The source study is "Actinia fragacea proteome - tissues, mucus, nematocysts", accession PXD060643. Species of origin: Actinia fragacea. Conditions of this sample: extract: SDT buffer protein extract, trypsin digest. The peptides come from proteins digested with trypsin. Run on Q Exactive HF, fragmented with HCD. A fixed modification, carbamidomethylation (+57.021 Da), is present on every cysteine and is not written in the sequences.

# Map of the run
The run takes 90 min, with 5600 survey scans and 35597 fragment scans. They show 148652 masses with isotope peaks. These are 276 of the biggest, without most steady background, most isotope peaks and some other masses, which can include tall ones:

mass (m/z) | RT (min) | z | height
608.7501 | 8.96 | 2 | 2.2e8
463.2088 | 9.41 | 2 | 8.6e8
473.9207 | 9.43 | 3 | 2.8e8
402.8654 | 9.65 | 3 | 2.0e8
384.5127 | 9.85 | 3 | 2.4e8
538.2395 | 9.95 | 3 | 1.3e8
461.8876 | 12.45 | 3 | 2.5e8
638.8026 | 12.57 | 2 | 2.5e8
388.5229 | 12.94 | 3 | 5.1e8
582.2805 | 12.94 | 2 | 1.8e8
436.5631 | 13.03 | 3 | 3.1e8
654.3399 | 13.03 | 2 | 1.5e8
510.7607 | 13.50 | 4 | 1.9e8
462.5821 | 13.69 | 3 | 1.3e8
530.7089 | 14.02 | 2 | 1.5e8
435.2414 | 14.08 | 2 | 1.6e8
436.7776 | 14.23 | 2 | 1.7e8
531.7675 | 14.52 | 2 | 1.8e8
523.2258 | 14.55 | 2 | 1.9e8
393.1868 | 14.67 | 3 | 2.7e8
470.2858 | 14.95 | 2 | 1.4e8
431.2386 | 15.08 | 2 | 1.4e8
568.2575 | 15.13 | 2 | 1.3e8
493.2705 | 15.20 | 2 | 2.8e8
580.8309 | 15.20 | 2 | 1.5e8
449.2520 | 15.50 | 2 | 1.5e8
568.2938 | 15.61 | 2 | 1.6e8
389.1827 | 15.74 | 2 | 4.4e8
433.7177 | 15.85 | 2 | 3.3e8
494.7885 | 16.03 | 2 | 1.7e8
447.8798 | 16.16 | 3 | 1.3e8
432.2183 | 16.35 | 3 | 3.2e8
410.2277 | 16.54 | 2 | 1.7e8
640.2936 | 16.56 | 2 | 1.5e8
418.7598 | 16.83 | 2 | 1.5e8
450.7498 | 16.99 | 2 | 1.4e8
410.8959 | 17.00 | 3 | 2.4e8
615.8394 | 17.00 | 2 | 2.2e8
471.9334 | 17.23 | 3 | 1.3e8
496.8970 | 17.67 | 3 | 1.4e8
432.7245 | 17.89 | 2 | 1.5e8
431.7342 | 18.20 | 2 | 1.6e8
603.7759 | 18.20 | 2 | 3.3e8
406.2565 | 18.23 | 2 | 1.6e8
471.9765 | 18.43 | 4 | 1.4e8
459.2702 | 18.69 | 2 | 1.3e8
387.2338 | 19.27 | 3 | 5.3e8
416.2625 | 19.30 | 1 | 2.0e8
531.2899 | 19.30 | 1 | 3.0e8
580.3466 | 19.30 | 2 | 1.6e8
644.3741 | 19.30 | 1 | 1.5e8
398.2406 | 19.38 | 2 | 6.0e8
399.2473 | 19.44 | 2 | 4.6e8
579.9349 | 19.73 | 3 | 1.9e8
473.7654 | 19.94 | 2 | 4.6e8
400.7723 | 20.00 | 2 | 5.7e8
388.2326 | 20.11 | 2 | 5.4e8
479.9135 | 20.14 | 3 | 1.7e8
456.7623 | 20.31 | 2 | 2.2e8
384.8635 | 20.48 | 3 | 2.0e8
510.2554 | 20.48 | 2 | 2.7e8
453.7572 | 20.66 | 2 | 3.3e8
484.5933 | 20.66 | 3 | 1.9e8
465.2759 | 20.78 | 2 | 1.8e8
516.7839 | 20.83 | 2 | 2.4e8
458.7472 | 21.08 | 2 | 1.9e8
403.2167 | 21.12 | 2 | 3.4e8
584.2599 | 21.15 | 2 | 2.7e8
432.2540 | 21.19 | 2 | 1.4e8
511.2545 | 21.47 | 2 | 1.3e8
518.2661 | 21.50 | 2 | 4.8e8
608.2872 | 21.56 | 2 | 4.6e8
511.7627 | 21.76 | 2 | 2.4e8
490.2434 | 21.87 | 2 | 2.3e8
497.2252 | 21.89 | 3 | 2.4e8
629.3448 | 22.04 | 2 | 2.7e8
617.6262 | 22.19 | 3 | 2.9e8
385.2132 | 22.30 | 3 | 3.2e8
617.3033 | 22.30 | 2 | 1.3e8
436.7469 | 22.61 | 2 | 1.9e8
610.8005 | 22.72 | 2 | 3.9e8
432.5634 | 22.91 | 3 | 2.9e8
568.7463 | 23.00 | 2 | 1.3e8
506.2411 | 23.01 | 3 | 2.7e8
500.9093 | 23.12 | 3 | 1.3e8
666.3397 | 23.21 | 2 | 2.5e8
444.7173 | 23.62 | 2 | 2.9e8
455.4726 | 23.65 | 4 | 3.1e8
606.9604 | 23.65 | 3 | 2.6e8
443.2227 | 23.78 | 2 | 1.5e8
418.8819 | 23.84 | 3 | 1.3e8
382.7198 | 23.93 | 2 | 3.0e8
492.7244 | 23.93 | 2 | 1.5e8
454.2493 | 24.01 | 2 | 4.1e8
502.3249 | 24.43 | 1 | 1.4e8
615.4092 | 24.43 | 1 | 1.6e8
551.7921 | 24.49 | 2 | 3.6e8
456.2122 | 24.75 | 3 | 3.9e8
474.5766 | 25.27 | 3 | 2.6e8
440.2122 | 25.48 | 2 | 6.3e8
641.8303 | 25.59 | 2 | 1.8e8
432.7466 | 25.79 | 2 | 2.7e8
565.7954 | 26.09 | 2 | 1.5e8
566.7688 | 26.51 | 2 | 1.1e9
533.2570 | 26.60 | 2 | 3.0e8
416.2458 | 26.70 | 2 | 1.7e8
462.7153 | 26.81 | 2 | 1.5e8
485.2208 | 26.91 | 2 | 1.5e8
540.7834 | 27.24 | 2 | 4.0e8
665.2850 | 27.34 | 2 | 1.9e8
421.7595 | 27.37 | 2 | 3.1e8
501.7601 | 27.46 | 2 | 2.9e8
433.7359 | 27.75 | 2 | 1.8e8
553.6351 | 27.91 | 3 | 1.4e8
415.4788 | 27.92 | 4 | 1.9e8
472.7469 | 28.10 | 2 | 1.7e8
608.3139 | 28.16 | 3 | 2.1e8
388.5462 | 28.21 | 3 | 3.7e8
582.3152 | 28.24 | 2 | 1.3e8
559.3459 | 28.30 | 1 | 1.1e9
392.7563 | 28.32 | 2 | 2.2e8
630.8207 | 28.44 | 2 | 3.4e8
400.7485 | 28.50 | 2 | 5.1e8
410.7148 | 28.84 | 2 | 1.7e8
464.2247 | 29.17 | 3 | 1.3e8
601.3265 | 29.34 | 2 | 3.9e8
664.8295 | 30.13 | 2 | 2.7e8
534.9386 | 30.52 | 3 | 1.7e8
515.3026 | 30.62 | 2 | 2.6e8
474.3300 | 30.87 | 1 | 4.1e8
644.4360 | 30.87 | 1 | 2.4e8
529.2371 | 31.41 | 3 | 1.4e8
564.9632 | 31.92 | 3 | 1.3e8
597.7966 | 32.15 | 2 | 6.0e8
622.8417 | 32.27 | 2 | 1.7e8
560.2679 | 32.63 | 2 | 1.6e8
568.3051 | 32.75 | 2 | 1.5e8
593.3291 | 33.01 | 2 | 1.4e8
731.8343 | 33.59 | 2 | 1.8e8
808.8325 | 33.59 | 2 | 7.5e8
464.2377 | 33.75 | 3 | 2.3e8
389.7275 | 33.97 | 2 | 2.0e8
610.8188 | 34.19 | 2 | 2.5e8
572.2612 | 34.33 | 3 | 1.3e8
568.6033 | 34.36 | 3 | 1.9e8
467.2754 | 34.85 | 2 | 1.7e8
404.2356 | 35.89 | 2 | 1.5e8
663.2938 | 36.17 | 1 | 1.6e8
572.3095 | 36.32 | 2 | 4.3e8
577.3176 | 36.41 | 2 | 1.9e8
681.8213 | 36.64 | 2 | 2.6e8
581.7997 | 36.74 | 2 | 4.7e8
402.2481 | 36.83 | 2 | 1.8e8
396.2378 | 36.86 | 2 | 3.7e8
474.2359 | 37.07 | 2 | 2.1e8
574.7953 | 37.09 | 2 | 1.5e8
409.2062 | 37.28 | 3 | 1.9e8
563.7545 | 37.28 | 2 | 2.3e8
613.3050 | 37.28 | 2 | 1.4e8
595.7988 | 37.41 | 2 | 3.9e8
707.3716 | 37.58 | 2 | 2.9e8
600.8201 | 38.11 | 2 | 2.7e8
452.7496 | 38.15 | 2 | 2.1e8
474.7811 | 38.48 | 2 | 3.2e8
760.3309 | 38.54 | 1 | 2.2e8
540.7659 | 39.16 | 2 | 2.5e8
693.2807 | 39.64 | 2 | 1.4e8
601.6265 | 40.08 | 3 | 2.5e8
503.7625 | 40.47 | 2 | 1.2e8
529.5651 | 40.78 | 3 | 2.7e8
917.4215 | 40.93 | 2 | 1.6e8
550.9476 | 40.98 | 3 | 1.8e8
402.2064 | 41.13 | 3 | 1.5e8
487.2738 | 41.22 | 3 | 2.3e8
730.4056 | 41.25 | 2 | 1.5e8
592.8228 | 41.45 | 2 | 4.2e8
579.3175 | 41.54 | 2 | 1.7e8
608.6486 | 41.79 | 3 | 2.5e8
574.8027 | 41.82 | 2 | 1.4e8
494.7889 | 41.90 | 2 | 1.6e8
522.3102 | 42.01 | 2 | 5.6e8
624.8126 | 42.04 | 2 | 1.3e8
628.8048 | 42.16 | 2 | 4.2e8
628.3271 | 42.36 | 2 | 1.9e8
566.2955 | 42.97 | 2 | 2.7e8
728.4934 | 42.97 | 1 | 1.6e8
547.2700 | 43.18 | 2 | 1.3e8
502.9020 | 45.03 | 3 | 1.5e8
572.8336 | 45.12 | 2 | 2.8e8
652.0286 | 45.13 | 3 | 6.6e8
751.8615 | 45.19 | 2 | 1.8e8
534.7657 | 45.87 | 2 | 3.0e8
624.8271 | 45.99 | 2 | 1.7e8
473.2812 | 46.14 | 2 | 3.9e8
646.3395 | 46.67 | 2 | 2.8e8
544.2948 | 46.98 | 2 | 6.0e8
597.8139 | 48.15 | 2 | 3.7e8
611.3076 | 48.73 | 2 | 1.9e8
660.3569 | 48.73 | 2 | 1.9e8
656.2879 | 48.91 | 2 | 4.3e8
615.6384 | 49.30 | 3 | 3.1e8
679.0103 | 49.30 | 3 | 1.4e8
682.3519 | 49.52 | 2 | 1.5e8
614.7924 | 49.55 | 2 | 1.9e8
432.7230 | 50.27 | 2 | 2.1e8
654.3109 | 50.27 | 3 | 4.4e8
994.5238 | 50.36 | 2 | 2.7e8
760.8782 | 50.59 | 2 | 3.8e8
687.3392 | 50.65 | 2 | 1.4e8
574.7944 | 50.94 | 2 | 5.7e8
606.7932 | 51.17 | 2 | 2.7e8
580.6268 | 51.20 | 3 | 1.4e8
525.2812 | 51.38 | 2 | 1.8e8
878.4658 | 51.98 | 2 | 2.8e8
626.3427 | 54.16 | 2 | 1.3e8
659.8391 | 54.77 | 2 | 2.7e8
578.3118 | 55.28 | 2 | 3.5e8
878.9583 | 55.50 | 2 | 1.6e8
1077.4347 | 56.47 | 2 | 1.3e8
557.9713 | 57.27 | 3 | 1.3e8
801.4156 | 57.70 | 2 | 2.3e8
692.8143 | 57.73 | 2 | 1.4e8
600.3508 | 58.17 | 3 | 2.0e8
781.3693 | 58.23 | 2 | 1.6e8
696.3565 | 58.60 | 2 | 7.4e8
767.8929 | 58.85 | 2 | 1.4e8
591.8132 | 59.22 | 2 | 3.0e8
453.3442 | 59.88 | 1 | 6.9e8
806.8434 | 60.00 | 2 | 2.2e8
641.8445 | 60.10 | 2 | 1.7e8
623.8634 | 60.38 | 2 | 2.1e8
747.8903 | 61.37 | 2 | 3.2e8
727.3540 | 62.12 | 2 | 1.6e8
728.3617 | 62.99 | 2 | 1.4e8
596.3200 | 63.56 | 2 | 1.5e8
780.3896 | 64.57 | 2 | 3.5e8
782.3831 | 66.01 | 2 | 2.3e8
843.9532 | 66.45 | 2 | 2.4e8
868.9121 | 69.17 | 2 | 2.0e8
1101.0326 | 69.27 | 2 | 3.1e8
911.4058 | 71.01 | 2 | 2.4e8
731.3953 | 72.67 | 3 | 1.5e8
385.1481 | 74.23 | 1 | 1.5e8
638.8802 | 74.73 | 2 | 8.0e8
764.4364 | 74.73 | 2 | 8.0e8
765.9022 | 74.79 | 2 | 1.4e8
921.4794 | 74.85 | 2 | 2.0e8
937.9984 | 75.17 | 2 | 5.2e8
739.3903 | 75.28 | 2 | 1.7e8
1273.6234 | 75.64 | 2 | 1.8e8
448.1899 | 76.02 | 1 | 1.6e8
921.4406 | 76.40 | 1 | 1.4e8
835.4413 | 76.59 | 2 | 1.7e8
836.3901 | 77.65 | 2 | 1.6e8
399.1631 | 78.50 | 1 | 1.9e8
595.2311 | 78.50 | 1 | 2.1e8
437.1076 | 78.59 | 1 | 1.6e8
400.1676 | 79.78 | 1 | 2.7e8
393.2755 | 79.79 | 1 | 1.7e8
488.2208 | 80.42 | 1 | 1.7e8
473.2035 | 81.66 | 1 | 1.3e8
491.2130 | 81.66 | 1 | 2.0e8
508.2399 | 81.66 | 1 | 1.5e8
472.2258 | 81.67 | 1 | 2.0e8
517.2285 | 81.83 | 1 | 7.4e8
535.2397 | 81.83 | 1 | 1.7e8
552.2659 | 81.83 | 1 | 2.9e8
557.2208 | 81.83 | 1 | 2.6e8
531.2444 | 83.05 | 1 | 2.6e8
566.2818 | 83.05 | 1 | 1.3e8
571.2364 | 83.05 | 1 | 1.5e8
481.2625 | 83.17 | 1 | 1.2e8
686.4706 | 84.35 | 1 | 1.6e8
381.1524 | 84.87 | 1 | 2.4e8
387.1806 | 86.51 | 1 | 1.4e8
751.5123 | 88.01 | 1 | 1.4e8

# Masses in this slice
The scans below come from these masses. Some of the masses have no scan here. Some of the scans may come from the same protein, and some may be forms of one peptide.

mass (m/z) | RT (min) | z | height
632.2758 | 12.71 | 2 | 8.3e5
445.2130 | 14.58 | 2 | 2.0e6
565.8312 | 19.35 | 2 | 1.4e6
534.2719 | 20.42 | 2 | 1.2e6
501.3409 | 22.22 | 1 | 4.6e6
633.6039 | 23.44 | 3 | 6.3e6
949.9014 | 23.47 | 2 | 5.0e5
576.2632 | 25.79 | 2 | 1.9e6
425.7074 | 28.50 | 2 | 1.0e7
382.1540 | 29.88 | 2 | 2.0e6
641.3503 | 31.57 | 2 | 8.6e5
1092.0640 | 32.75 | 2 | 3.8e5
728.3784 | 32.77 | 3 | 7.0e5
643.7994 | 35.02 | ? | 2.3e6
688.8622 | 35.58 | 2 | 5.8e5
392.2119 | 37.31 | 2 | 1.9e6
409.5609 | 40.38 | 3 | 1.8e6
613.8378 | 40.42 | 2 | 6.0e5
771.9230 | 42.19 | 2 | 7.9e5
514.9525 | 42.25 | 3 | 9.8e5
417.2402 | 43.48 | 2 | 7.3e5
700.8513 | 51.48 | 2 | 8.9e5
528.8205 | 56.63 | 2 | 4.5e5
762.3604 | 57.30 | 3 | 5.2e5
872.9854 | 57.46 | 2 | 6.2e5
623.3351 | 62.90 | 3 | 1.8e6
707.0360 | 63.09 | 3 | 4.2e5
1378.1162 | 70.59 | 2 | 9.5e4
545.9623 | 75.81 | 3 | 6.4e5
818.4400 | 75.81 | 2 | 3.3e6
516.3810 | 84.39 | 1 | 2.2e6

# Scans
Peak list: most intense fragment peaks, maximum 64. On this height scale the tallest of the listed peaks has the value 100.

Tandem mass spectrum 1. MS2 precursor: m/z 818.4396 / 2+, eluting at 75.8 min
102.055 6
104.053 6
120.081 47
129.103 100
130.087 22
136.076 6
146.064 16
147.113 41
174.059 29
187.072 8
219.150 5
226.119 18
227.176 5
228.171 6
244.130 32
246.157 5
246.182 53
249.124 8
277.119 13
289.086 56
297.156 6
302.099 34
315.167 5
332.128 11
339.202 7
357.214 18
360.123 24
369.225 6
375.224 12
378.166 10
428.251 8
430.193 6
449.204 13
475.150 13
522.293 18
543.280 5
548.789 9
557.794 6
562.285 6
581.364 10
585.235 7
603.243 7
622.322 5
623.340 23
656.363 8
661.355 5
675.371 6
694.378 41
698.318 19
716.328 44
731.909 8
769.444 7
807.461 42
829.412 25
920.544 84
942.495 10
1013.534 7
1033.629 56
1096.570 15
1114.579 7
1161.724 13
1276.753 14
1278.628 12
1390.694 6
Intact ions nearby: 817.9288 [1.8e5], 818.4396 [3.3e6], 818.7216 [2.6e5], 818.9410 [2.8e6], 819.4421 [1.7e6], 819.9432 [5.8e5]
Best match: (+42.01)-MDADKILIATFEVK (confidence 99%)
Identified fragments:
  147.113 y1
  246.182 y2
  375.224 y3
  522.293 y4
  623.340 y5
  694.378 y6
  807.461 y7
  920.544 y8
  1033.629 y9
  1161.724 y10
  581.364 y10^2
  1276.753 y11
  731.909 y13^2
  174.059 b1
  289.086 b2
  360.123 b3
  475.150 b4
  603.243 b5
  716.328 b6
  829.412 b7
  942.495 b8
  1013.534 b9
  1114.579 b10
  557.794 b10^2
  1390.694 b12
  129.103 y1-H2O
  130.087 y1-NH3
  228.171 y2-H2O
  357.214 y3-H2O
  585.235 b5-H2O
  698.318 b6-H2O
  1096.570 b10-H2O
  548.789 b10-H2O^2
  622.322 b11-H2O^2
  146.064 a1
  332.128 a3
  187.072 DA internal
  227.176 IL internal
  244.130 DK internal
  249.124 TF internal
  277.119 FE internal
  302.099 DAD internal
  315.167 ADK internal
  378.166 TFE internal
  428.251 ADKI internal
  430.193 DADK internal
  449.204 ATFE internal
  102.055 imm(E)
  104.053 imm(M)
  120.081 imm(F)

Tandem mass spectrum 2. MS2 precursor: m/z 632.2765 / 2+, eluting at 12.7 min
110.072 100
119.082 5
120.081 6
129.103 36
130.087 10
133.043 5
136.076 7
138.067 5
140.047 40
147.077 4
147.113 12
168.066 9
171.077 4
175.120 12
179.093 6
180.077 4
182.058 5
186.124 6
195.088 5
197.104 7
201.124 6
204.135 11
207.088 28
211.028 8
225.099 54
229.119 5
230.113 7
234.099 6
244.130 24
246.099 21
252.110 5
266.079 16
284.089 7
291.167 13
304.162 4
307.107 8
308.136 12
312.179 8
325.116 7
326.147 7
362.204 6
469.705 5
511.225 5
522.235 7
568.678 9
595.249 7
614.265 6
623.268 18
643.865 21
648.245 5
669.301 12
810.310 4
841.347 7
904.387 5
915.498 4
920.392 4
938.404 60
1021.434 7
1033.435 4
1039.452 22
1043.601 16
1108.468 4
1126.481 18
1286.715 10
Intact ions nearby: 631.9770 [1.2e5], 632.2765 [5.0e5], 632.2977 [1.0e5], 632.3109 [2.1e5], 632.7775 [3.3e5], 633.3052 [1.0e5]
Best match: HSTPGDFCASGK (confidence 99%)
Identified fragments:
  147.113 y1
  204.135 y2
  291.167 y3
  362.204 y4
  522.235 y5
  669.301 y6
  841.347 y8
  938.404 y9
  469.705 y9^2
  1039.452 y10
  1126.481 y11
  225.099 b2
  326.147 b3
  595.249 b6
  129.103 y1-H2O
  130.087 y1-NH3
  186.124 y2-H2O
  920.392 y9-H2O
  1021.434 y10-H2O
  511.225 y10-H2O^2
  1108.468 y11-H2O
  207.088 b2-H2O
  308.136 b3-H2O
  197.104 a2
  623.268 precursor-H2O^2
  648.245 PGDFCA internal
  110.072 imm(H)
  120.081 imm(F)
  133.043 imm(C(cam))

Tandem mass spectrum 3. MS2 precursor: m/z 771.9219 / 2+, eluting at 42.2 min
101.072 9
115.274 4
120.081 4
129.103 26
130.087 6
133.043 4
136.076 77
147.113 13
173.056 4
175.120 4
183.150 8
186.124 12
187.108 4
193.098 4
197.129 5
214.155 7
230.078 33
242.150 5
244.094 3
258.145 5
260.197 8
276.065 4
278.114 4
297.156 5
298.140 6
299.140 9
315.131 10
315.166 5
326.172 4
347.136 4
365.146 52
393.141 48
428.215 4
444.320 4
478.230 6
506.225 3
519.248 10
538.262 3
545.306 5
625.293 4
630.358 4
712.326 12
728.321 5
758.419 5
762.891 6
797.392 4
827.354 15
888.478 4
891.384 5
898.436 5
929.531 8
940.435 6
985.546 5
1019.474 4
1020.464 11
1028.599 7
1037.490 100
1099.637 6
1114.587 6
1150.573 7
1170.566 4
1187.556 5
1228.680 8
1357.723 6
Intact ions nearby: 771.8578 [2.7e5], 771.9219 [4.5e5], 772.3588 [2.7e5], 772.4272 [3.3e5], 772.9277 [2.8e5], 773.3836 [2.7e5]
Best match: GKEEAVENEIAILK (confidence 90%)
Identified fragments:
  147.113 y1
  260.197 y2
  444.320 y4
  929.531 y8
  1028.599 y9
  1099.637 y10
  1228.680 y11
  1357.723 y12
  186.124 b2
  315.166 b3
  1170.566 b11
  129.103 y1-H2O
  130.087 y1-NH3
  297.156 b3-H2O
  298.140 b3-NH3
Another precursor seems to contribute: DGGYIPIDSSNNYK/2 at m/z 771.86, with b2 173.056, b3 230.078, b4 393.141, b5 506.225, y4 538.262, y5 625.293, y6 712.326, y7 827.354, y8 940.435, y9 1037.490, y10 1150.573

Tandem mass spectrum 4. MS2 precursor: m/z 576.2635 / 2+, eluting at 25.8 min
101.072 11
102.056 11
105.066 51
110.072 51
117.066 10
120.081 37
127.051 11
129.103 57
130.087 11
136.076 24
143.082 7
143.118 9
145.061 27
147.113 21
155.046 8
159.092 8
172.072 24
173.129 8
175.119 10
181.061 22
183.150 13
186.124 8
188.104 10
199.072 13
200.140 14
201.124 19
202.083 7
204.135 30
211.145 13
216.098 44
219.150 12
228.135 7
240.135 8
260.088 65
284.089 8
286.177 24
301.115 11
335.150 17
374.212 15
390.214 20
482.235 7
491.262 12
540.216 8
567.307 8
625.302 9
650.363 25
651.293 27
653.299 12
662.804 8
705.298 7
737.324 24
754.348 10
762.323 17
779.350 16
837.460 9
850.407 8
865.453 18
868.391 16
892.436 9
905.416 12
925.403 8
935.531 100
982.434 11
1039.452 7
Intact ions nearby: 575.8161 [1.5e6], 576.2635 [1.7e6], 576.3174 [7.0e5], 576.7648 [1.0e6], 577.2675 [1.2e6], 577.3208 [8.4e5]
Best match: SGDLQCTWGK (confidence 99%)
Identified fragments:
  147.113 y1
  204.135 y2
  390.214 y3
  491.262 y4
  651.293 y5
  779.350 y6
  892.436 y7
  145.061 b2
  260.088 b3
  129.103 y1-H2O
  130.087 y1-NH3
  186.124 y2-H2O
  127.051 b2-H2O
  117.066 a2
  101.072 imm(Q)
  159.092 imm(W)

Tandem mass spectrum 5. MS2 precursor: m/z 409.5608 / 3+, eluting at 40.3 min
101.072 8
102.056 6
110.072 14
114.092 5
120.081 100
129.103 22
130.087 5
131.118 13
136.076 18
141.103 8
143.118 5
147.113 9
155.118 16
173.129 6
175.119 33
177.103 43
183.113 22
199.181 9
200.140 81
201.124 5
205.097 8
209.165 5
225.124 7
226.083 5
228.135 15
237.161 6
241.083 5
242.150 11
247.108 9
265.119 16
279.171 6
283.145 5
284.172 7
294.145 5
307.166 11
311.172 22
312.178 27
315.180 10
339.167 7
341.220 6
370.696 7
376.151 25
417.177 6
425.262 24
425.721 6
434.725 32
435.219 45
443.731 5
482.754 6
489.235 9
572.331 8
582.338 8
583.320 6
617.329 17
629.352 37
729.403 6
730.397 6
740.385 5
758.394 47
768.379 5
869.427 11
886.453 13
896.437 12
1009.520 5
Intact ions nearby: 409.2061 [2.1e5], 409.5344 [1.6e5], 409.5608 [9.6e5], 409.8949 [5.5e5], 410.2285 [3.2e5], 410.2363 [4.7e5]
Best match: NLIQEGFLHR (confidence 99%)
Identified fragments:
  175.119 y1
  312.178 y2
  425.262 y3
  572.331 y4
  629.352 y5
  315.180 y5^2
  758.394 y6
  886.453 y7
  443.731 y7^2
  228.135 b2
  341.220 b3
  740.385 y6-H2O
  370.696 y6-H2O^2
  869.427 y7-NH3
  434.725 y7-H2O^2
  435.219 y7-NH3^2
  200.140 a2
  177.103 GF-CO internal
  205.097 GF internal
  242.150 IQ internal
  101.072 imm(Q)
  102.056 imm(E)
  110.072 imm(H)
  120.081 imm(F)

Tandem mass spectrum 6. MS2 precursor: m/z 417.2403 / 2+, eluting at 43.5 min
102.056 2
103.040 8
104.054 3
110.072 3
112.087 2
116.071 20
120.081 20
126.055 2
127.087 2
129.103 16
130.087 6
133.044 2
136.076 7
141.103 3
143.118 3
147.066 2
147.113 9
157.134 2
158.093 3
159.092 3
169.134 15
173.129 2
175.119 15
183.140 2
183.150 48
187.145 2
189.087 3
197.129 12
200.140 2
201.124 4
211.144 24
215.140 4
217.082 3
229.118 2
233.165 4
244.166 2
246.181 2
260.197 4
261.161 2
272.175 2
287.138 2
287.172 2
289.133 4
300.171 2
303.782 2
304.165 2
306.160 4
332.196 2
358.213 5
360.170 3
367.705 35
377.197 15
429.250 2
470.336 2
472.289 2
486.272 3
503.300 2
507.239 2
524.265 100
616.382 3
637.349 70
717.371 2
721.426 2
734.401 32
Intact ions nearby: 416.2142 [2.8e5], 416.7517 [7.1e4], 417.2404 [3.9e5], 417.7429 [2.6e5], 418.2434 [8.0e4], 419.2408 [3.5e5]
Best match: VPLFAMR (confidence 99%)
Identified fragments:
  175.119 y1
  306.160 y2
  377.197 y3
  524.265 y4
  637.349 y5
  734.401 y6
  367.705 y6^2
  197.129 b2
  158.093 y1-NH3
  289.133 y2-NH3
  360.170 y3-NH3
  507.239 y4-NH3
  717.371 y6-NH3
  169.134 a2
  183.150 PL-CO internal
  211.144 PL internal
  233.165 LF-CO internal
  261.161 LF internal
  332.196 LFA internal
  358.213 PLF internal
  429.250 PLFA internal
  104.054 imm(M)
  112.087 imm(R-NH3)
  120.081 imm(F)

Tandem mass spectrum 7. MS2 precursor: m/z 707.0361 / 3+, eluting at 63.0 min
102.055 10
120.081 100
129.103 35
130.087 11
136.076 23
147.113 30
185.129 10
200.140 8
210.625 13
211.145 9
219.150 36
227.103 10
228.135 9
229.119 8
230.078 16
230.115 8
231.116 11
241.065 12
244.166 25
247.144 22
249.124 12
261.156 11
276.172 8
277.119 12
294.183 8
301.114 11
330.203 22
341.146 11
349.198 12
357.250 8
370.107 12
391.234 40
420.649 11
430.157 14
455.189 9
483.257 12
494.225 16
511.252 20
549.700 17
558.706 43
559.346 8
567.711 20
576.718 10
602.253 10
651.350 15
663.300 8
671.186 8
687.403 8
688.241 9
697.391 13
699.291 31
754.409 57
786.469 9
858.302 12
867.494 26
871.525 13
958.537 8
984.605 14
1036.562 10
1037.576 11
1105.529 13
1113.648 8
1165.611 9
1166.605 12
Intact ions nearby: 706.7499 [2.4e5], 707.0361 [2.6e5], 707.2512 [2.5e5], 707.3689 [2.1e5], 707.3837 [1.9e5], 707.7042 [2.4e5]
Best match: FKVEFPENNFIGPENIPK (confidence 99%)
Identified fragments:
  147.113 y1
  244.166 y2
  357.250 y3
  697.391 y6
  349.198 y6^2
  754.409 y7
  867.494 y8
  276.172 b2
  651.350 b5
  1105.529 b9
  129.103 y1-H2O
  130.087 y1-NH3
  341.146 PEN internal
  455.189 PENN internal
  102.055 imm(E)
  120.081 imm(F)
Another precursor seems to contribute: VFESYVVDLVNK/2 at m/z 706.38, with b2 247.144, y2 261.156, y6 687.403, y7 786.469, y9 1036.562, y10 1165.611

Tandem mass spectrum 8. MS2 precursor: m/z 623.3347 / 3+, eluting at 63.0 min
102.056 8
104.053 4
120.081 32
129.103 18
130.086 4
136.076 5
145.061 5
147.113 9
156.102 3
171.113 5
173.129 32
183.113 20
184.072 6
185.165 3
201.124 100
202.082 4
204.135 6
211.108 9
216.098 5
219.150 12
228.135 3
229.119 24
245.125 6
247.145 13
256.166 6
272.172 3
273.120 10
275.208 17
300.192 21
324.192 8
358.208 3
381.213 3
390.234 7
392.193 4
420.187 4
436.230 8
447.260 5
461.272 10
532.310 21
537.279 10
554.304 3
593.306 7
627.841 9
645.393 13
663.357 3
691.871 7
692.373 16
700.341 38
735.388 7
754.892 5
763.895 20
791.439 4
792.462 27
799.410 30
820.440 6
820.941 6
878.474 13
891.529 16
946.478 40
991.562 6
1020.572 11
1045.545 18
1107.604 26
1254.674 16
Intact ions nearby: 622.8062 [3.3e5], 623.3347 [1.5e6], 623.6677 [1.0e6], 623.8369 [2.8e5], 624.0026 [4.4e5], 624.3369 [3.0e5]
Best match: EVLGSGAFSEVFLAADKK (confidence 99%)
Identified fragments:
  147.113 y1
  275.208 y2
  390.234 y3
  461.272 y4
  532.310 y5
  645.393 y6
  792.462 y7
  891.529 y8
  1020.572 y9
  1107.604 y10
  554.304 y10^2
  1254.674 y11
  627.841 y11^2
  663.357 y12^2
  691.871 y13^2
  735.388 y14^2
  763.895 y15^2
  820.440 y16^2
  229.119 b2
  129.103 y1-H2O
  130.086 y1-NH3
  754.892 y15-H2O^2
  211.108 b2-H2O
  324.192 b3-H2O
  381.213 b4-H2O
  102.056 a1
  201.124 a2
  145.061 GS internal
  171.113 LG internal
  184.072 GSG-H2O internal
  202.082 GSG internal
  216.098 SGA internal
  219.150 VF-CO internal
  247.145 VF internal
  256.166 LAA internal
  273.120 GSGA internal
  120.081 imm(F)
  820.941 y16^2 iso1

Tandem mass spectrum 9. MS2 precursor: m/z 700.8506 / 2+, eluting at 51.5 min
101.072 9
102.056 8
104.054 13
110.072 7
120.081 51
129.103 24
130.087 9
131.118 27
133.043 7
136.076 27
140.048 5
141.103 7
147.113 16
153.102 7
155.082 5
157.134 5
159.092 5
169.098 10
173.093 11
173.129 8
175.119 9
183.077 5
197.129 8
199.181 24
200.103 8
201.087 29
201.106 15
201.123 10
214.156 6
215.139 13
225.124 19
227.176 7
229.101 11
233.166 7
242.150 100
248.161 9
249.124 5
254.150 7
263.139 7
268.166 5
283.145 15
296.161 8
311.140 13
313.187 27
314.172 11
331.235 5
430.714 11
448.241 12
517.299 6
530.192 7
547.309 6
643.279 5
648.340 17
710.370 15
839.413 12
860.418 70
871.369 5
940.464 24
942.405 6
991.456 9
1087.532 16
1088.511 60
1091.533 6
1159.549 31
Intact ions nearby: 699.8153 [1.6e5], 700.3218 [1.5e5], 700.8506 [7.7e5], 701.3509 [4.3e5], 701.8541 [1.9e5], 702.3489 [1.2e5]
Best match: LQAPMPDMGELAK (confidence 99%)
Identified fragments:
  147.113 y1
  331.235 y3
  517.299 y5
  648.340 y6
  860.418 y8
  430.714 y8^2
  991.456 y9
  1088.511 y10
  1159.549 y11
  242.150 b2
  313.187 b3
  129.103 y1-H2O
  130.087 y1-NH3
  201.123 y2-NH3
  225.124 b2-NH3
  296.161 b3-NH3
  214.156 a2
  141.103 AP-CO internal
  169.098 AP internal
  200.103 QA internal
  201.106 PM-CO internal
  229.101 PM internal
  314.172 ELA internal
  530.192 PDMGE internal
  643.279 PDMGEL internal
  101.072 imm(Q)
  102.056 imm(E)
  104.054 imm(M)

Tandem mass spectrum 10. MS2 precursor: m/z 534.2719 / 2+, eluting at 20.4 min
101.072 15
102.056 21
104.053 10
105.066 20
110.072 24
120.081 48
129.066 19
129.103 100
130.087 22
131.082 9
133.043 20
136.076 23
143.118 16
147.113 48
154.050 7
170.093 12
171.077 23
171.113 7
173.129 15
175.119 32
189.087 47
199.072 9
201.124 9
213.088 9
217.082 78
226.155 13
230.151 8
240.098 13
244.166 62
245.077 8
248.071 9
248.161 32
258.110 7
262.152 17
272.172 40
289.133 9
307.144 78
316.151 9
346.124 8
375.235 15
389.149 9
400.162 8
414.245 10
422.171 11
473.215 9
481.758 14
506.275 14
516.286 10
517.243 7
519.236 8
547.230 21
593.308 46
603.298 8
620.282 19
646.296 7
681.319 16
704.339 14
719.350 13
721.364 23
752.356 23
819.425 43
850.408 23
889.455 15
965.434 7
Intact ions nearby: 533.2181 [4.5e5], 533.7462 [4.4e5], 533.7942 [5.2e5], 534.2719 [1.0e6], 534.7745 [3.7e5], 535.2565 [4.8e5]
Best match: not identified
A peptide near this m/z would explain some peaks: TDEQSMLSR/2 at m/z 533.75, with y1 175.119, b2 217.082, y2 262.152, b3 346.124, y3 375.235, y4 506.275, y5 593.308, y6 721.364, y7 850.408, y8 965.434

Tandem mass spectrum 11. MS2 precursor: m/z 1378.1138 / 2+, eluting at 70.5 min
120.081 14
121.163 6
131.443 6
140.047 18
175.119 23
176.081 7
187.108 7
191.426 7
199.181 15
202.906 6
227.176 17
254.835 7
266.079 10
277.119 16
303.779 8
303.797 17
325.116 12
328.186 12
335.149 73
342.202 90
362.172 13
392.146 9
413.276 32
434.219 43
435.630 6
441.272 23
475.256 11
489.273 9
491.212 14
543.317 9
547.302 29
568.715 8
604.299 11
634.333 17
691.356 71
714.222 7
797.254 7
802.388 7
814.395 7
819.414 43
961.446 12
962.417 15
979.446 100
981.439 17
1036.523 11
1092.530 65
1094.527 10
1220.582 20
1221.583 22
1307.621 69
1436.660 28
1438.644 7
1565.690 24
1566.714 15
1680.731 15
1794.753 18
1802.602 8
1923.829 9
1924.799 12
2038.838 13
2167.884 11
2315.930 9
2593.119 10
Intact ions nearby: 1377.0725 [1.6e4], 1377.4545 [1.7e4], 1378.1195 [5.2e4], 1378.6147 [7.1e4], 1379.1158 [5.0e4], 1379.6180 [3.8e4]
Best match: unknown

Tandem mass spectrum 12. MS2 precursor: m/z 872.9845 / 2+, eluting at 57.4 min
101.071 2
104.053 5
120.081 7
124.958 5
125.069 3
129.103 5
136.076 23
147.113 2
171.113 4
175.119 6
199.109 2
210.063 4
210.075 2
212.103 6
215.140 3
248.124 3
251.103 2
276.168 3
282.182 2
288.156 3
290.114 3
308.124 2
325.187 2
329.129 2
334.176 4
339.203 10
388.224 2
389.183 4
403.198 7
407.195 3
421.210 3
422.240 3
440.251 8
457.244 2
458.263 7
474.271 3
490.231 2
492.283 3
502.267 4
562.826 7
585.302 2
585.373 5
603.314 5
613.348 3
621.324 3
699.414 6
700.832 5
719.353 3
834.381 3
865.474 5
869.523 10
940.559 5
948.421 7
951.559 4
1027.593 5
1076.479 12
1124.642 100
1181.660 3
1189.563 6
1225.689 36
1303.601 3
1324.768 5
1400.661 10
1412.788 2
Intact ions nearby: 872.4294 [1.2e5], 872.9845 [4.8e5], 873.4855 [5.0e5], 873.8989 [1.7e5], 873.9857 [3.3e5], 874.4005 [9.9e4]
Best match: LGYSVTPSAGINPLVTR (confidence 99%)
Identified fragments:
  175.119 y1
  276.168 y2
  585.373 y5
  699.414 y6
  869.523 y8
  940.559 y9
  1027.593 y10
  1124.642 y11
  562.826 y11^2
  1225.689 y12
  613.348 y12^2
  1324.768 y13
  171.113 b2
  334.176 b3
  421.210 b4
  621.324 b6
  403.198 b4-H2O
  502.267 b5-H2O
  603.314 b6-H2O
  199.109 TP internal
  212.103 NP internal
  251.103 YS internal
  288.156 SVT internal
  290.114 GYS-H2O internal
  308.124 GYS internal
  325.187 INP internal
  407.195 GYSV internal
  136.076 imm(Y)
Another precursor seems to contribute: MTNPNIQNDFSYFR/2 at m/z 873.90, with y5 719.353, y6 834.381, y7 948.421, y8 1076.479, y9 1189.563, y10 1303.601, y11 1400.661

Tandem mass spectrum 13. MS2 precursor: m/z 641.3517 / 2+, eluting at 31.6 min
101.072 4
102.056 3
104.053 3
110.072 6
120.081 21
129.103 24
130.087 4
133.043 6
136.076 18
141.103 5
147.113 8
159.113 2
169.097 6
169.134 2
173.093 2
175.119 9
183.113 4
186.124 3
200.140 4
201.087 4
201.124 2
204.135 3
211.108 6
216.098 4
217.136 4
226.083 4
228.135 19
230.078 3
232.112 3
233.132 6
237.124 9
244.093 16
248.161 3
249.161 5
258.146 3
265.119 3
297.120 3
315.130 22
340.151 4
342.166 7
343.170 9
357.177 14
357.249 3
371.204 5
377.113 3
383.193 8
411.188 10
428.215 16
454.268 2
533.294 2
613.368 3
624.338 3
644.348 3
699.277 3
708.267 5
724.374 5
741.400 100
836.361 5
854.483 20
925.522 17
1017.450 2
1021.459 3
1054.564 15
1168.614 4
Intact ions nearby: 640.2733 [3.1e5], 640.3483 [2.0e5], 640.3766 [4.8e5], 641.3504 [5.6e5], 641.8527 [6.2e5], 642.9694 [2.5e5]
Best match: INEALPNNLQR (confidence 99%)
Identified fragments:
  175.119 y1
  644.348 y5
  741.400 y6
  371.204 y6^2
  854.483 y7
  925.522 y8
  1054.564 y9
  1168.614 y10
  228.135 b2
  357.177 b3
  428.215 b4
  724.374 y6-NH3
  211.108 b2-NH3
  340.151 b3-NH3
  411.188 b4-NH3
  200.140 a2
  173.093 EA-CO internal
  201.087 EA internal
  216.098 NE-CO internal
  226.083 NE-H2O internal
  244.093 NE internal
  297.120 NEA-H2O internal
  315.130 NEA internal
  101.072 imm(Q)
  102.056 imm(E)

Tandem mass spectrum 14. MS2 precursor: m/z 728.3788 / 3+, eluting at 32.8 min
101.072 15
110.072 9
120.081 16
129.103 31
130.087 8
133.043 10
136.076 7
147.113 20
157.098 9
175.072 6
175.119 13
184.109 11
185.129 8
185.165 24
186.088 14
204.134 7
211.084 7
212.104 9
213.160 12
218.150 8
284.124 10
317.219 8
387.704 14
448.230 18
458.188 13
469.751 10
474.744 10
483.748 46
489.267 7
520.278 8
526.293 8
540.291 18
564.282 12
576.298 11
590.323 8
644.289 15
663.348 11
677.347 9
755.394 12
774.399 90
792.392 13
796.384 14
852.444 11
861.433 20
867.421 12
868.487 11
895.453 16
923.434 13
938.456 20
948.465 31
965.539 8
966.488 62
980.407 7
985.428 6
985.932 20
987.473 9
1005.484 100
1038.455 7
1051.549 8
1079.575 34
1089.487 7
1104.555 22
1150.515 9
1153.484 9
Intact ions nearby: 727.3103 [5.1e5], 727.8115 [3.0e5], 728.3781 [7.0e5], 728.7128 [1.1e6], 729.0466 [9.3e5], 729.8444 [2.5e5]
Best match: NPPKETEVALVGSSPTSGDVAK (confidence 99%)
Identified fragments:
  147.113 y1
  218.150 y2
  317.219 y3
  489.267 y5
  576.298 y6
  677.347 y7
  774.399 y8
  387.704 y8^2
  861.433 y9
  948.465 y10
  1005.484 y11
  1104.555 y12
  212.104 b2
  796.384 b7
  895.453 b8
  448.230 b8^2
  966.488 b9
  483.748 b9^2
  1079.575 b10
  540.291 b10^2
  129.103 y1-H2O
  130.087 y1-NH3
  987.473 y11-H2O
  184.109 a2
  157.098 VG internal
  175.072 SS internal
  185.129 AL internal
  185.165 LV-CO internal
  213.160 LV internal
  458.188 PTSGD internal

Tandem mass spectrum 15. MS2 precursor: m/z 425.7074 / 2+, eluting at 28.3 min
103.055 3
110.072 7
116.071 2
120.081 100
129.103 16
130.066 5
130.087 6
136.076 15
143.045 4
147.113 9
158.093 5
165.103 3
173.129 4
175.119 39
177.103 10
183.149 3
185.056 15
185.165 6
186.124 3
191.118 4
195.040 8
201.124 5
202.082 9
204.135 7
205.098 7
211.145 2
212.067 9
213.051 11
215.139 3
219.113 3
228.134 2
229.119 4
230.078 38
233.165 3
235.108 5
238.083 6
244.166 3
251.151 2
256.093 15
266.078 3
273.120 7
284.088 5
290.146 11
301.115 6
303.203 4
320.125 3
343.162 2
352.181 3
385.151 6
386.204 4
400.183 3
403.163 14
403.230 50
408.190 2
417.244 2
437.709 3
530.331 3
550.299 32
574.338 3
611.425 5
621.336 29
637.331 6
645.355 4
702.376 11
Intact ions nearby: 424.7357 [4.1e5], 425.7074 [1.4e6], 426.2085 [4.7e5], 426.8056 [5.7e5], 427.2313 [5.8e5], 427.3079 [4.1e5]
Best match: NDAFDLR (confidence 60%) or NDAFLDR (confidence 25%)
These differ by one swap of neighbours.
Identified fragments, taking the likeliest candidate:
  175.119 y1
  403.230 y3
  550.299 y4
  621.336 y5
  230.078 b2
  301.115 b3
  158.093 y1-NH3
  386.204 y3-NH3
  212.067 b2-H2O
  213.051 b2-NH3
  284.088 b3-NH3
  202.082 a2
  273.120 a3
  191.118 AF-CO internal
  201.124 DL-CO internal
  219.113 AF internal
  229.119 DL internal
  120.081 imm(F)

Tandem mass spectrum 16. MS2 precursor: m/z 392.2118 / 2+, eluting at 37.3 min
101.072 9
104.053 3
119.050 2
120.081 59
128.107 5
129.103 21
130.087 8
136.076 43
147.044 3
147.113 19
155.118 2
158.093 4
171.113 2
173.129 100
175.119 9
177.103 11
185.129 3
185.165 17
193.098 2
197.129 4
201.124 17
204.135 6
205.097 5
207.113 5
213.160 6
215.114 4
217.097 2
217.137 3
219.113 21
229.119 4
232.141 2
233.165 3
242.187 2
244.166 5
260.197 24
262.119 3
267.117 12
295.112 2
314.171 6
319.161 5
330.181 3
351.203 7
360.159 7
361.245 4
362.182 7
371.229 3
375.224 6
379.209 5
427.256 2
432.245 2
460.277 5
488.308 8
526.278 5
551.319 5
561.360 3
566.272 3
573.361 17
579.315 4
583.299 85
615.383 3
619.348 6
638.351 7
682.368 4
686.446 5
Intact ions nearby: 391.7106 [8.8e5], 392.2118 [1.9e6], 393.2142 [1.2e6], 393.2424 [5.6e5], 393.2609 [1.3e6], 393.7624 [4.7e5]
Best match: TVGFFGR (confidence 99%)
Identified fragments:
  175.119 y1
  232.141 y2
  379.209 y3
  526.278 y4
  583.299 y5
  682.368 y6
  201.124 b2
  158.093 y1-NH3
  215.114 y2-NH3
  362.182 y3-NH3
  566.272 y5-NH3
  173.129 a2
  177.103 GF-CO internal
  205.097 GF internal
  120.081 imm(F)

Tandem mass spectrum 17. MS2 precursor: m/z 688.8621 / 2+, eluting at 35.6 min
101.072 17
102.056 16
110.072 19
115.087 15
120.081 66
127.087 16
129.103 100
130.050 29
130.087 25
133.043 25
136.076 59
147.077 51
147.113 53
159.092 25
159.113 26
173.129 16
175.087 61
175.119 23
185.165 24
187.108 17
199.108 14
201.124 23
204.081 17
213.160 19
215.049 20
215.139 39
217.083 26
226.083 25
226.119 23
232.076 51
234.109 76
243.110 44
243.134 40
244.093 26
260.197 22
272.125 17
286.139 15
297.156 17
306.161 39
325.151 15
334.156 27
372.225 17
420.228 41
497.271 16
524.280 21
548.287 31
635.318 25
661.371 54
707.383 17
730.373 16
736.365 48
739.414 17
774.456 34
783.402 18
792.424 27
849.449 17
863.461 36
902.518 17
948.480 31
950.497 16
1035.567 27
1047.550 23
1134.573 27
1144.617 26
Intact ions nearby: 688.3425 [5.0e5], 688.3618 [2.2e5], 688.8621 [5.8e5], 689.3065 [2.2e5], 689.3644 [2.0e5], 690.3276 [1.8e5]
Best match: IESPTITGASCIK (confidence 99%)
Identified fragments:
  147.113 y1
  260.197 y2
  420.228 y3
  635.318 y6
  736.365 y7
  849.449 y8
  950.497 y9
  1047.550 y10
  524.280 y10^2
  1134.573 y11
  243.134 b2
  129.103 y1-H2O
  130.087 y1-NH3
  215.139 a2
  286.139 SPT internal
  102.056 imm(E)
  133.043 imm(C(cam))

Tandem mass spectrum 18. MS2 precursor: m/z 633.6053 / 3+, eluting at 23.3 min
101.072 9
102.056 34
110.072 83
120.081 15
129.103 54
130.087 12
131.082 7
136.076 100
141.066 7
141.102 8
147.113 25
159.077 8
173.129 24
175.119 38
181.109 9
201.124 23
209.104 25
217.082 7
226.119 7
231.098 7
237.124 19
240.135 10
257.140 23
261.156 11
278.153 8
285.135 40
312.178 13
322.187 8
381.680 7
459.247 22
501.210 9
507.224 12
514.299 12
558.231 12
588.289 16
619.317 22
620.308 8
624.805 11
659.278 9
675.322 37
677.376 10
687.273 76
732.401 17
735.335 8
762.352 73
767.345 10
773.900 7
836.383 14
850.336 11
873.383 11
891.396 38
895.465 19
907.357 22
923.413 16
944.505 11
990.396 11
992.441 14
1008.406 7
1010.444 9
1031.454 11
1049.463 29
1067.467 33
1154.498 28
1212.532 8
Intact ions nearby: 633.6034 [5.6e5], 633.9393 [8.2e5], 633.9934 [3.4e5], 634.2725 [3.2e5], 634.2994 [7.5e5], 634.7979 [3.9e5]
Best match: HFSEGEYGTESSEFHR (confidence 99%)
Identified fragments:
  175.119 y1
  312.178 y2
  459.247 y3
  588.289 y4
  675.322 y5
  762.352 y6
  381.680 y6^2
  891.396 y7
  992.441 y8
  1049.463 y9
  1212.532 y10
  285.135 b2
  501.210 b4
  558.231 b5
  687.273 b6
  850.336 b7
  907.357 b8
  1008.406 b9
  873.383 y7-H2O
  1031.454 y9-H2O
  990.396 b9-H2O
  257.140 a2
  659.278 a6
  131.082 GT-CO internal
  141.066 GT-H2O internal
  159.077 GT internal
  217.082 SE internal
  231.098 TE internal
  102.056 imm(E)
  110.072 imm(H)
  120.081 imm(F)
  136.076 imm(Y)

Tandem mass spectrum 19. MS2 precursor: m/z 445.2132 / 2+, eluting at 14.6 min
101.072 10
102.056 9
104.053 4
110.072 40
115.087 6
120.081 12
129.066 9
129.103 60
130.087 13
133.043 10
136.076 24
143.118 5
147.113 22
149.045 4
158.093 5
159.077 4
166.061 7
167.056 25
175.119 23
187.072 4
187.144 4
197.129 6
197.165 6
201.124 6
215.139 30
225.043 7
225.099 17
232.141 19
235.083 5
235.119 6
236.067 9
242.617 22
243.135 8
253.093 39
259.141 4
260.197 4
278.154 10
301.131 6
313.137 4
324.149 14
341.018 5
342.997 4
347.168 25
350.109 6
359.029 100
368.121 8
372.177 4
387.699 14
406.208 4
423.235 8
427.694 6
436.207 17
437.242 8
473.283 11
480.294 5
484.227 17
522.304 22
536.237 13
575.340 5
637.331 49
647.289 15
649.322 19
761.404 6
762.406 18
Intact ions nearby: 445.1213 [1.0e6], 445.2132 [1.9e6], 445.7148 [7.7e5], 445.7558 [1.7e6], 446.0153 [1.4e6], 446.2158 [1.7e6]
Best match: DHDVFTR (confidence 99%)
Identified fragments:
  175.119 y1
  423.235 y3
  522.304 y4
  637.331 y5
  387.699 y6^2
  253.093 b2
  368.121 b3
  158.093 y1-NH3
  259.141 y2-NH3
  406.208 y3-NH3
  235.083 b2-H2O
  350.109 b3-H2O
  225.099 a2
  436.207 precursor-H2O^2
  110.072 imm(H)
  120.081 imm(F)

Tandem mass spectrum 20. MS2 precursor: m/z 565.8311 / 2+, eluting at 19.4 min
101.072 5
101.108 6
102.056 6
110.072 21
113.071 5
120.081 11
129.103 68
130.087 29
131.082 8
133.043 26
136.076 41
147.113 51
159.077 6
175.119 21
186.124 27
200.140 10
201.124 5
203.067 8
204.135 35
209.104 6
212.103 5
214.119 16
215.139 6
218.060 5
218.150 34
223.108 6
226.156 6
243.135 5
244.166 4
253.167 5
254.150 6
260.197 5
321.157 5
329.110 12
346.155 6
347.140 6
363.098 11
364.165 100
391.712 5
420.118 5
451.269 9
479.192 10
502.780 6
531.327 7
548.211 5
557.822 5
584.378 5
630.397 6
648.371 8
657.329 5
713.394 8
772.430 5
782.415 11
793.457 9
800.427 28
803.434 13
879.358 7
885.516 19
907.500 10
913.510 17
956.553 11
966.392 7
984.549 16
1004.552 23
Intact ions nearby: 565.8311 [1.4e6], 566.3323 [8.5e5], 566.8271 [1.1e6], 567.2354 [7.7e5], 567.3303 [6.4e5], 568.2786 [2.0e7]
Best match: IRDQLSSIAK (confidence 85%)
Identified fragments:
  147.113 y1
  218.150 y2
  713.394 b6
  800.427 b7
  913.510 b8
  984.549 b9
  129.103 y1-H2O
  130.087 y1-NH3
  200.140 y2-H2O
  201.124 y2-NH3
  253.167 b2-NH3
  782.415 b7-H2O
  391.712 b7-H2O^2
  772.430 a7
  885.516 a8
  956.553 a9
  101.072 imm(Q)
  101.108 imm(K)
Another precursor seems to contribute: KPNYVVIGSR/2 at m/z 566.83, with y1 175.119, b2 226.156, y5 531.327, y6 630.397, y7 793.457, y8 907.500, y9 1004.552

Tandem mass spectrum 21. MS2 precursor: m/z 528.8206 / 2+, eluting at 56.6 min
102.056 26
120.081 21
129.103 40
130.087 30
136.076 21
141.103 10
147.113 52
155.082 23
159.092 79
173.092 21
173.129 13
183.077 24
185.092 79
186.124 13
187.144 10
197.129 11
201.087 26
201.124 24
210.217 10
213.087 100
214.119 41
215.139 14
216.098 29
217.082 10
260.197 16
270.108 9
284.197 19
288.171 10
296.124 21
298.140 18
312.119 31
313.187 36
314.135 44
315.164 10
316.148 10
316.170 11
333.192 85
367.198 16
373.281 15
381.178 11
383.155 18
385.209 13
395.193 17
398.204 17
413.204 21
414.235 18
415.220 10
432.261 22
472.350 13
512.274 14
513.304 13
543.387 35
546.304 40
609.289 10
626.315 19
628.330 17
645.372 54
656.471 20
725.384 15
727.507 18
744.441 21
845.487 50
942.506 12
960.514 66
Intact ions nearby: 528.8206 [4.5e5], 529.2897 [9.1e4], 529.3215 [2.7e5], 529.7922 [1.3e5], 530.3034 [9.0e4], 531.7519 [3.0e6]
Best match: EAEALAVLLK (confidence 99%)
Identified fragments:
  147.113 y1
  260.197 y2
  373.281 y3
  472.350 y4
  543.387 y5
  656.471 y6
  727.507 y7
  201.087 b2
  129.103 y1-H2O
  130.087 y1-NH3
  183.077 b2-H2O
  312.119 b3-H2O
  383.155 b4-H2O
  102.056 a1
  173.092 a2
  284.197 LAV internal
  385.209 AEAL internal

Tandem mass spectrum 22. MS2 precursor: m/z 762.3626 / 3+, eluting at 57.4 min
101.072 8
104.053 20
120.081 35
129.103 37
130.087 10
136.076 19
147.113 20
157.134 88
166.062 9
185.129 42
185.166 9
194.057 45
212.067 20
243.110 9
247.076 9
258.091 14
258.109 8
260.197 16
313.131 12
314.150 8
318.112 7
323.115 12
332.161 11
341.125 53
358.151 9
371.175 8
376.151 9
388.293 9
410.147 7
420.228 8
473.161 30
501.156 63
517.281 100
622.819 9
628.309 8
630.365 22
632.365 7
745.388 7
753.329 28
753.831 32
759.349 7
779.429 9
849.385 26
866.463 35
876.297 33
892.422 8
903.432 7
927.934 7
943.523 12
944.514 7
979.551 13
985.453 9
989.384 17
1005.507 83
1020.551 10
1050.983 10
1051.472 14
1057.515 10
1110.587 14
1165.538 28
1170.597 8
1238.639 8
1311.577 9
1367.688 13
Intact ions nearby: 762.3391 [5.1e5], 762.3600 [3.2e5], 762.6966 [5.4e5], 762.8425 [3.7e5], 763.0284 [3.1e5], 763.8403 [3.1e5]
Best match: AIMDAGCAQEQMISFEDLKK (confidence 98%)
Identified fragments:
  147.113 y1
  388.293 y3
  632.365 y5
  779.429 y6
  866.463 y7
  979.551 y8
  1110.587 y9
  1238.639 y10
  1367.688 y11
  892.422 y15^2
  927.934 y16^2
  985.453 y17^2
  1050.983 y18^2
  185.129 b2
  129.103 y1-H2O
  130.087 y1-NH3
  157.134 a2
  318.112 MDA internal
  101.072 imm(Q)
  104.053 imm(M)
  120.081 imm(F)

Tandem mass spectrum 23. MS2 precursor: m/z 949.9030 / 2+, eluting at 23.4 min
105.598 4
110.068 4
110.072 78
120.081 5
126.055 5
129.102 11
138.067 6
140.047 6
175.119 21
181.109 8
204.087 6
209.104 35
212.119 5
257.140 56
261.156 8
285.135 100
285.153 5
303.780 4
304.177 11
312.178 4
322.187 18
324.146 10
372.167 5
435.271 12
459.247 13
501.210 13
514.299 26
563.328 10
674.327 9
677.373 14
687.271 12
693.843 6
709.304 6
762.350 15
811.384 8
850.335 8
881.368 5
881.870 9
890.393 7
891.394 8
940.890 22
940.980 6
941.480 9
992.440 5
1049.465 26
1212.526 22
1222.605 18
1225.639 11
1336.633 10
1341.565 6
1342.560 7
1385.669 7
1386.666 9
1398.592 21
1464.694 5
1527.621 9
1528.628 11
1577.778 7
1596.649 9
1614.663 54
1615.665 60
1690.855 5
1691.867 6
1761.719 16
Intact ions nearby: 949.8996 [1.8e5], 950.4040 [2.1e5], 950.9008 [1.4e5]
Same neutral mass as scan 18, in a different charge state and at about the same time. Shared peaks include scan 18's y1, y2, y3, y6, y7, y8, y9 and y10.
Best match: HFSEGEYGTESSEFHR (confidence 99%)
Identified fragments:
  175.119 y1
  312.178 y2
  459.247 y3
  762.350 y6
  891.394 y7
  992.440 y8
  1049.465 y9
  1212.526 y10
  1341.565 y11
  1398.592 y12
  1527.621 y13
  1614.663 y14
  1761.719 y15
  881.368 y15^2
  285.135 b2
  372.167 b3
  501.210 b4
  687.271 b6
  850.335 b7
  1596.649 y14-H2O
  257.140 a2
  940.890 precursor-H2O^2
  110.072 imm(H)
  120.081 imm(F)
  881.870 y15^2 iso1
  1342.560 y11 iso1
  1528.628 y13 iso1
  1615.665 y14 iso1

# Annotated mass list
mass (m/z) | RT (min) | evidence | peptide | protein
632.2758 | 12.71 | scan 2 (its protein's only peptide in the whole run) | HSTPGDFCASGK | Rho GTPase-activating protein 8-like (A0A6P8IJK7) (rests on one peptide)
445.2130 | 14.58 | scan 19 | DHDVFTR | DnaJ homolog subfamily A member 2-like (A0A6P8IJI2)
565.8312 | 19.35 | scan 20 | IRDQLSSIAK | COMM domain-containing protein 9-like (A0A6P8ING5)
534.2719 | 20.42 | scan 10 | unassigned | -
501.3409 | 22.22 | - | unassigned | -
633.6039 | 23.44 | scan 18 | HFSEGEYGTESSEFHR | Heat shock protein beta-6-like (A0A6P8IQR8)
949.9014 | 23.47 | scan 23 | HFSEGEYGTESSEFHR | Heat shock protein beta-6-like (A0A6P8IQR8)
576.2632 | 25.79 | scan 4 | SGDLQCTWGK | Uncharacterized protein LOC116308183 (A0A6P8J372)
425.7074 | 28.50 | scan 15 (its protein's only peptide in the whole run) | NDAFDLR (uncertain) | Uncharacterized protein LOC116307775 isoform X1 (A0A6P8JAW8), if the peptide is right (rests on one peptide)
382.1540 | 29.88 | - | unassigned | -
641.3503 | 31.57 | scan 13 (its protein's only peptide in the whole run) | INEALPNNLQR | Uncharacterized protein LOC116298394 isoform X1 (A0A6P8ICG9) (rests on one peptide)
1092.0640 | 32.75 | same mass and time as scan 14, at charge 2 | NPPKETEVALVGSSPTSGDVAK | Heat shock protein beta-6-like (A0A6P8IQR8)
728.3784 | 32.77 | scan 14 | NPPKETEVALVGSSPTSGDVAK | Heat shock protein beta-6-like (A0A6P8IQR8)
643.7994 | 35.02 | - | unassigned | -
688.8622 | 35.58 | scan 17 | IESPTITGASCIK | Scavenger receptor cysteine-rich domain superfamily protein-like (A0A6P8HHP3)
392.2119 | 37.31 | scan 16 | TVGFFGR | Uncharacterized protein LOC116308183 (A0A6P8J372)
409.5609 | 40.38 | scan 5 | NLIQEGFLHR | COMM domain-containing protein 9-like (A0A6P8ING5)
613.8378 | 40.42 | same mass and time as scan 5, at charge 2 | NLIQEGFLHR | COMM domain-containing protein 9-like (A0A6P8ING5)
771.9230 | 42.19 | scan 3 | GKEEAVENEIAILK | Calcium/calmodulin-dependent protein kinase type 1D-like (A0A6P8I3K7)
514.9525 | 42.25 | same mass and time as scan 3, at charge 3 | GKEEAVENEIAILK | Calcium/calmodulin-dependent protein kinase type 1D-like (A0A6P8I3K7)
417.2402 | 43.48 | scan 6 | VPLFAMR | Uncharacterized protein LOC116308183 (A0A6P8J372)
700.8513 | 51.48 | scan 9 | LQAPMPDMGELAK | Tropomyosin-like (A0A6P8ILT1)
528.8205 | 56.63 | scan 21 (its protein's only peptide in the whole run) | EAEALAVLLK | Uncharacterized protein LOC116304048 isoform X1 (A0A6P8IRQ1) (rests on one peptide)
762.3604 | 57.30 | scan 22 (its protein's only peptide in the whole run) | AIMDAGCAQEQMISFEDLKK | Calcineurin B homologous protein 1-like (A0A6P8IMA2) (rests on one peptide)
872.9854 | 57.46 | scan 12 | LGYSVTPSAGINPLVTR | Scavenger receptor cysteine-rich domain superfamily protein-like (A0A6P8HHP3)
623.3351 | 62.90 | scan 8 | EVLGSGAFSEVFLAADKK | Calcium/calmodulin-dependent protein kinase type 1D-like (A0A6P8I3K7)
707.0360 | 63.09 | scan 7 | FKVEFPENNFIGPENIPK | DnaJ homolog subfamily A member 2-like (A0A6P8IJI2)
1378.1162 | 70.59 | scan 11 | unassigned | -
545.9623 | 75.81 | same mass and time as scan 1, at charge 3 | (+42.01)-MDADKILIATFEVK | Heat shock protein beta-6-like (A0A6P8IQR8)
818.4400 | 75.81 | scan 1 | (+42.01)-MDADKILIATFEVK | Heat shock protein beta-6-like (A0A6P8IQR8)
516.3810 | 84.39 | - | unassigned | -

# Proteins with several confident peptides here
- Scans 1, 14, 18 and 23: 3 peptides of Heat shock protein beta-6-like (LOC116303826, A0A6P8IQR8, Actinia tenebrosa). These scans cover residues 1-14, 36-51 and 81-102 of its 198 residues.
- Scans 3 and 8: 2 peptides of Calcium/calmodulin-dependent protein kinase type 1D-like (LOC116298737, A0A6P8I3K7, Actinia tenebrosa). These scans cover residues 48-65 and 82-95 of its 361 residues.
- Scans 4, 6 and 16: 3 peptides of Uncharacterized protein LOC116308183 (LOC116308183, A0A6P8J372, Actinia tenebrosa). These scans cover residues 39-45, 200-209 and 290-296 of its 328 residues.
- Scans 5 and 20: 2 peptides of COMM domain-containing protein 9-like (LOC116302810, A0A6P8ING5, Actinia tenebrosa). These scans cover residues 27-36 and 190-199 of its 199 residues.
- Scans 7 and 19: 2 peptides of DnaJ homolog subfamily A member 2-like (LOC116301870, A0A6P8IJI2, Actinia tenebrosa). These scans cover residues 254-260 and 331-348 of its 408 residues.
- Scans 12 and 17: 2 peptides of Scavenger receptor cysteine-rich domain superfamily protein-like (LOC116292707, A0A6P8HHP3, Actinia tenebrosa). These scans cover residues 743-759 and 1005-1017 of its 1678 residues.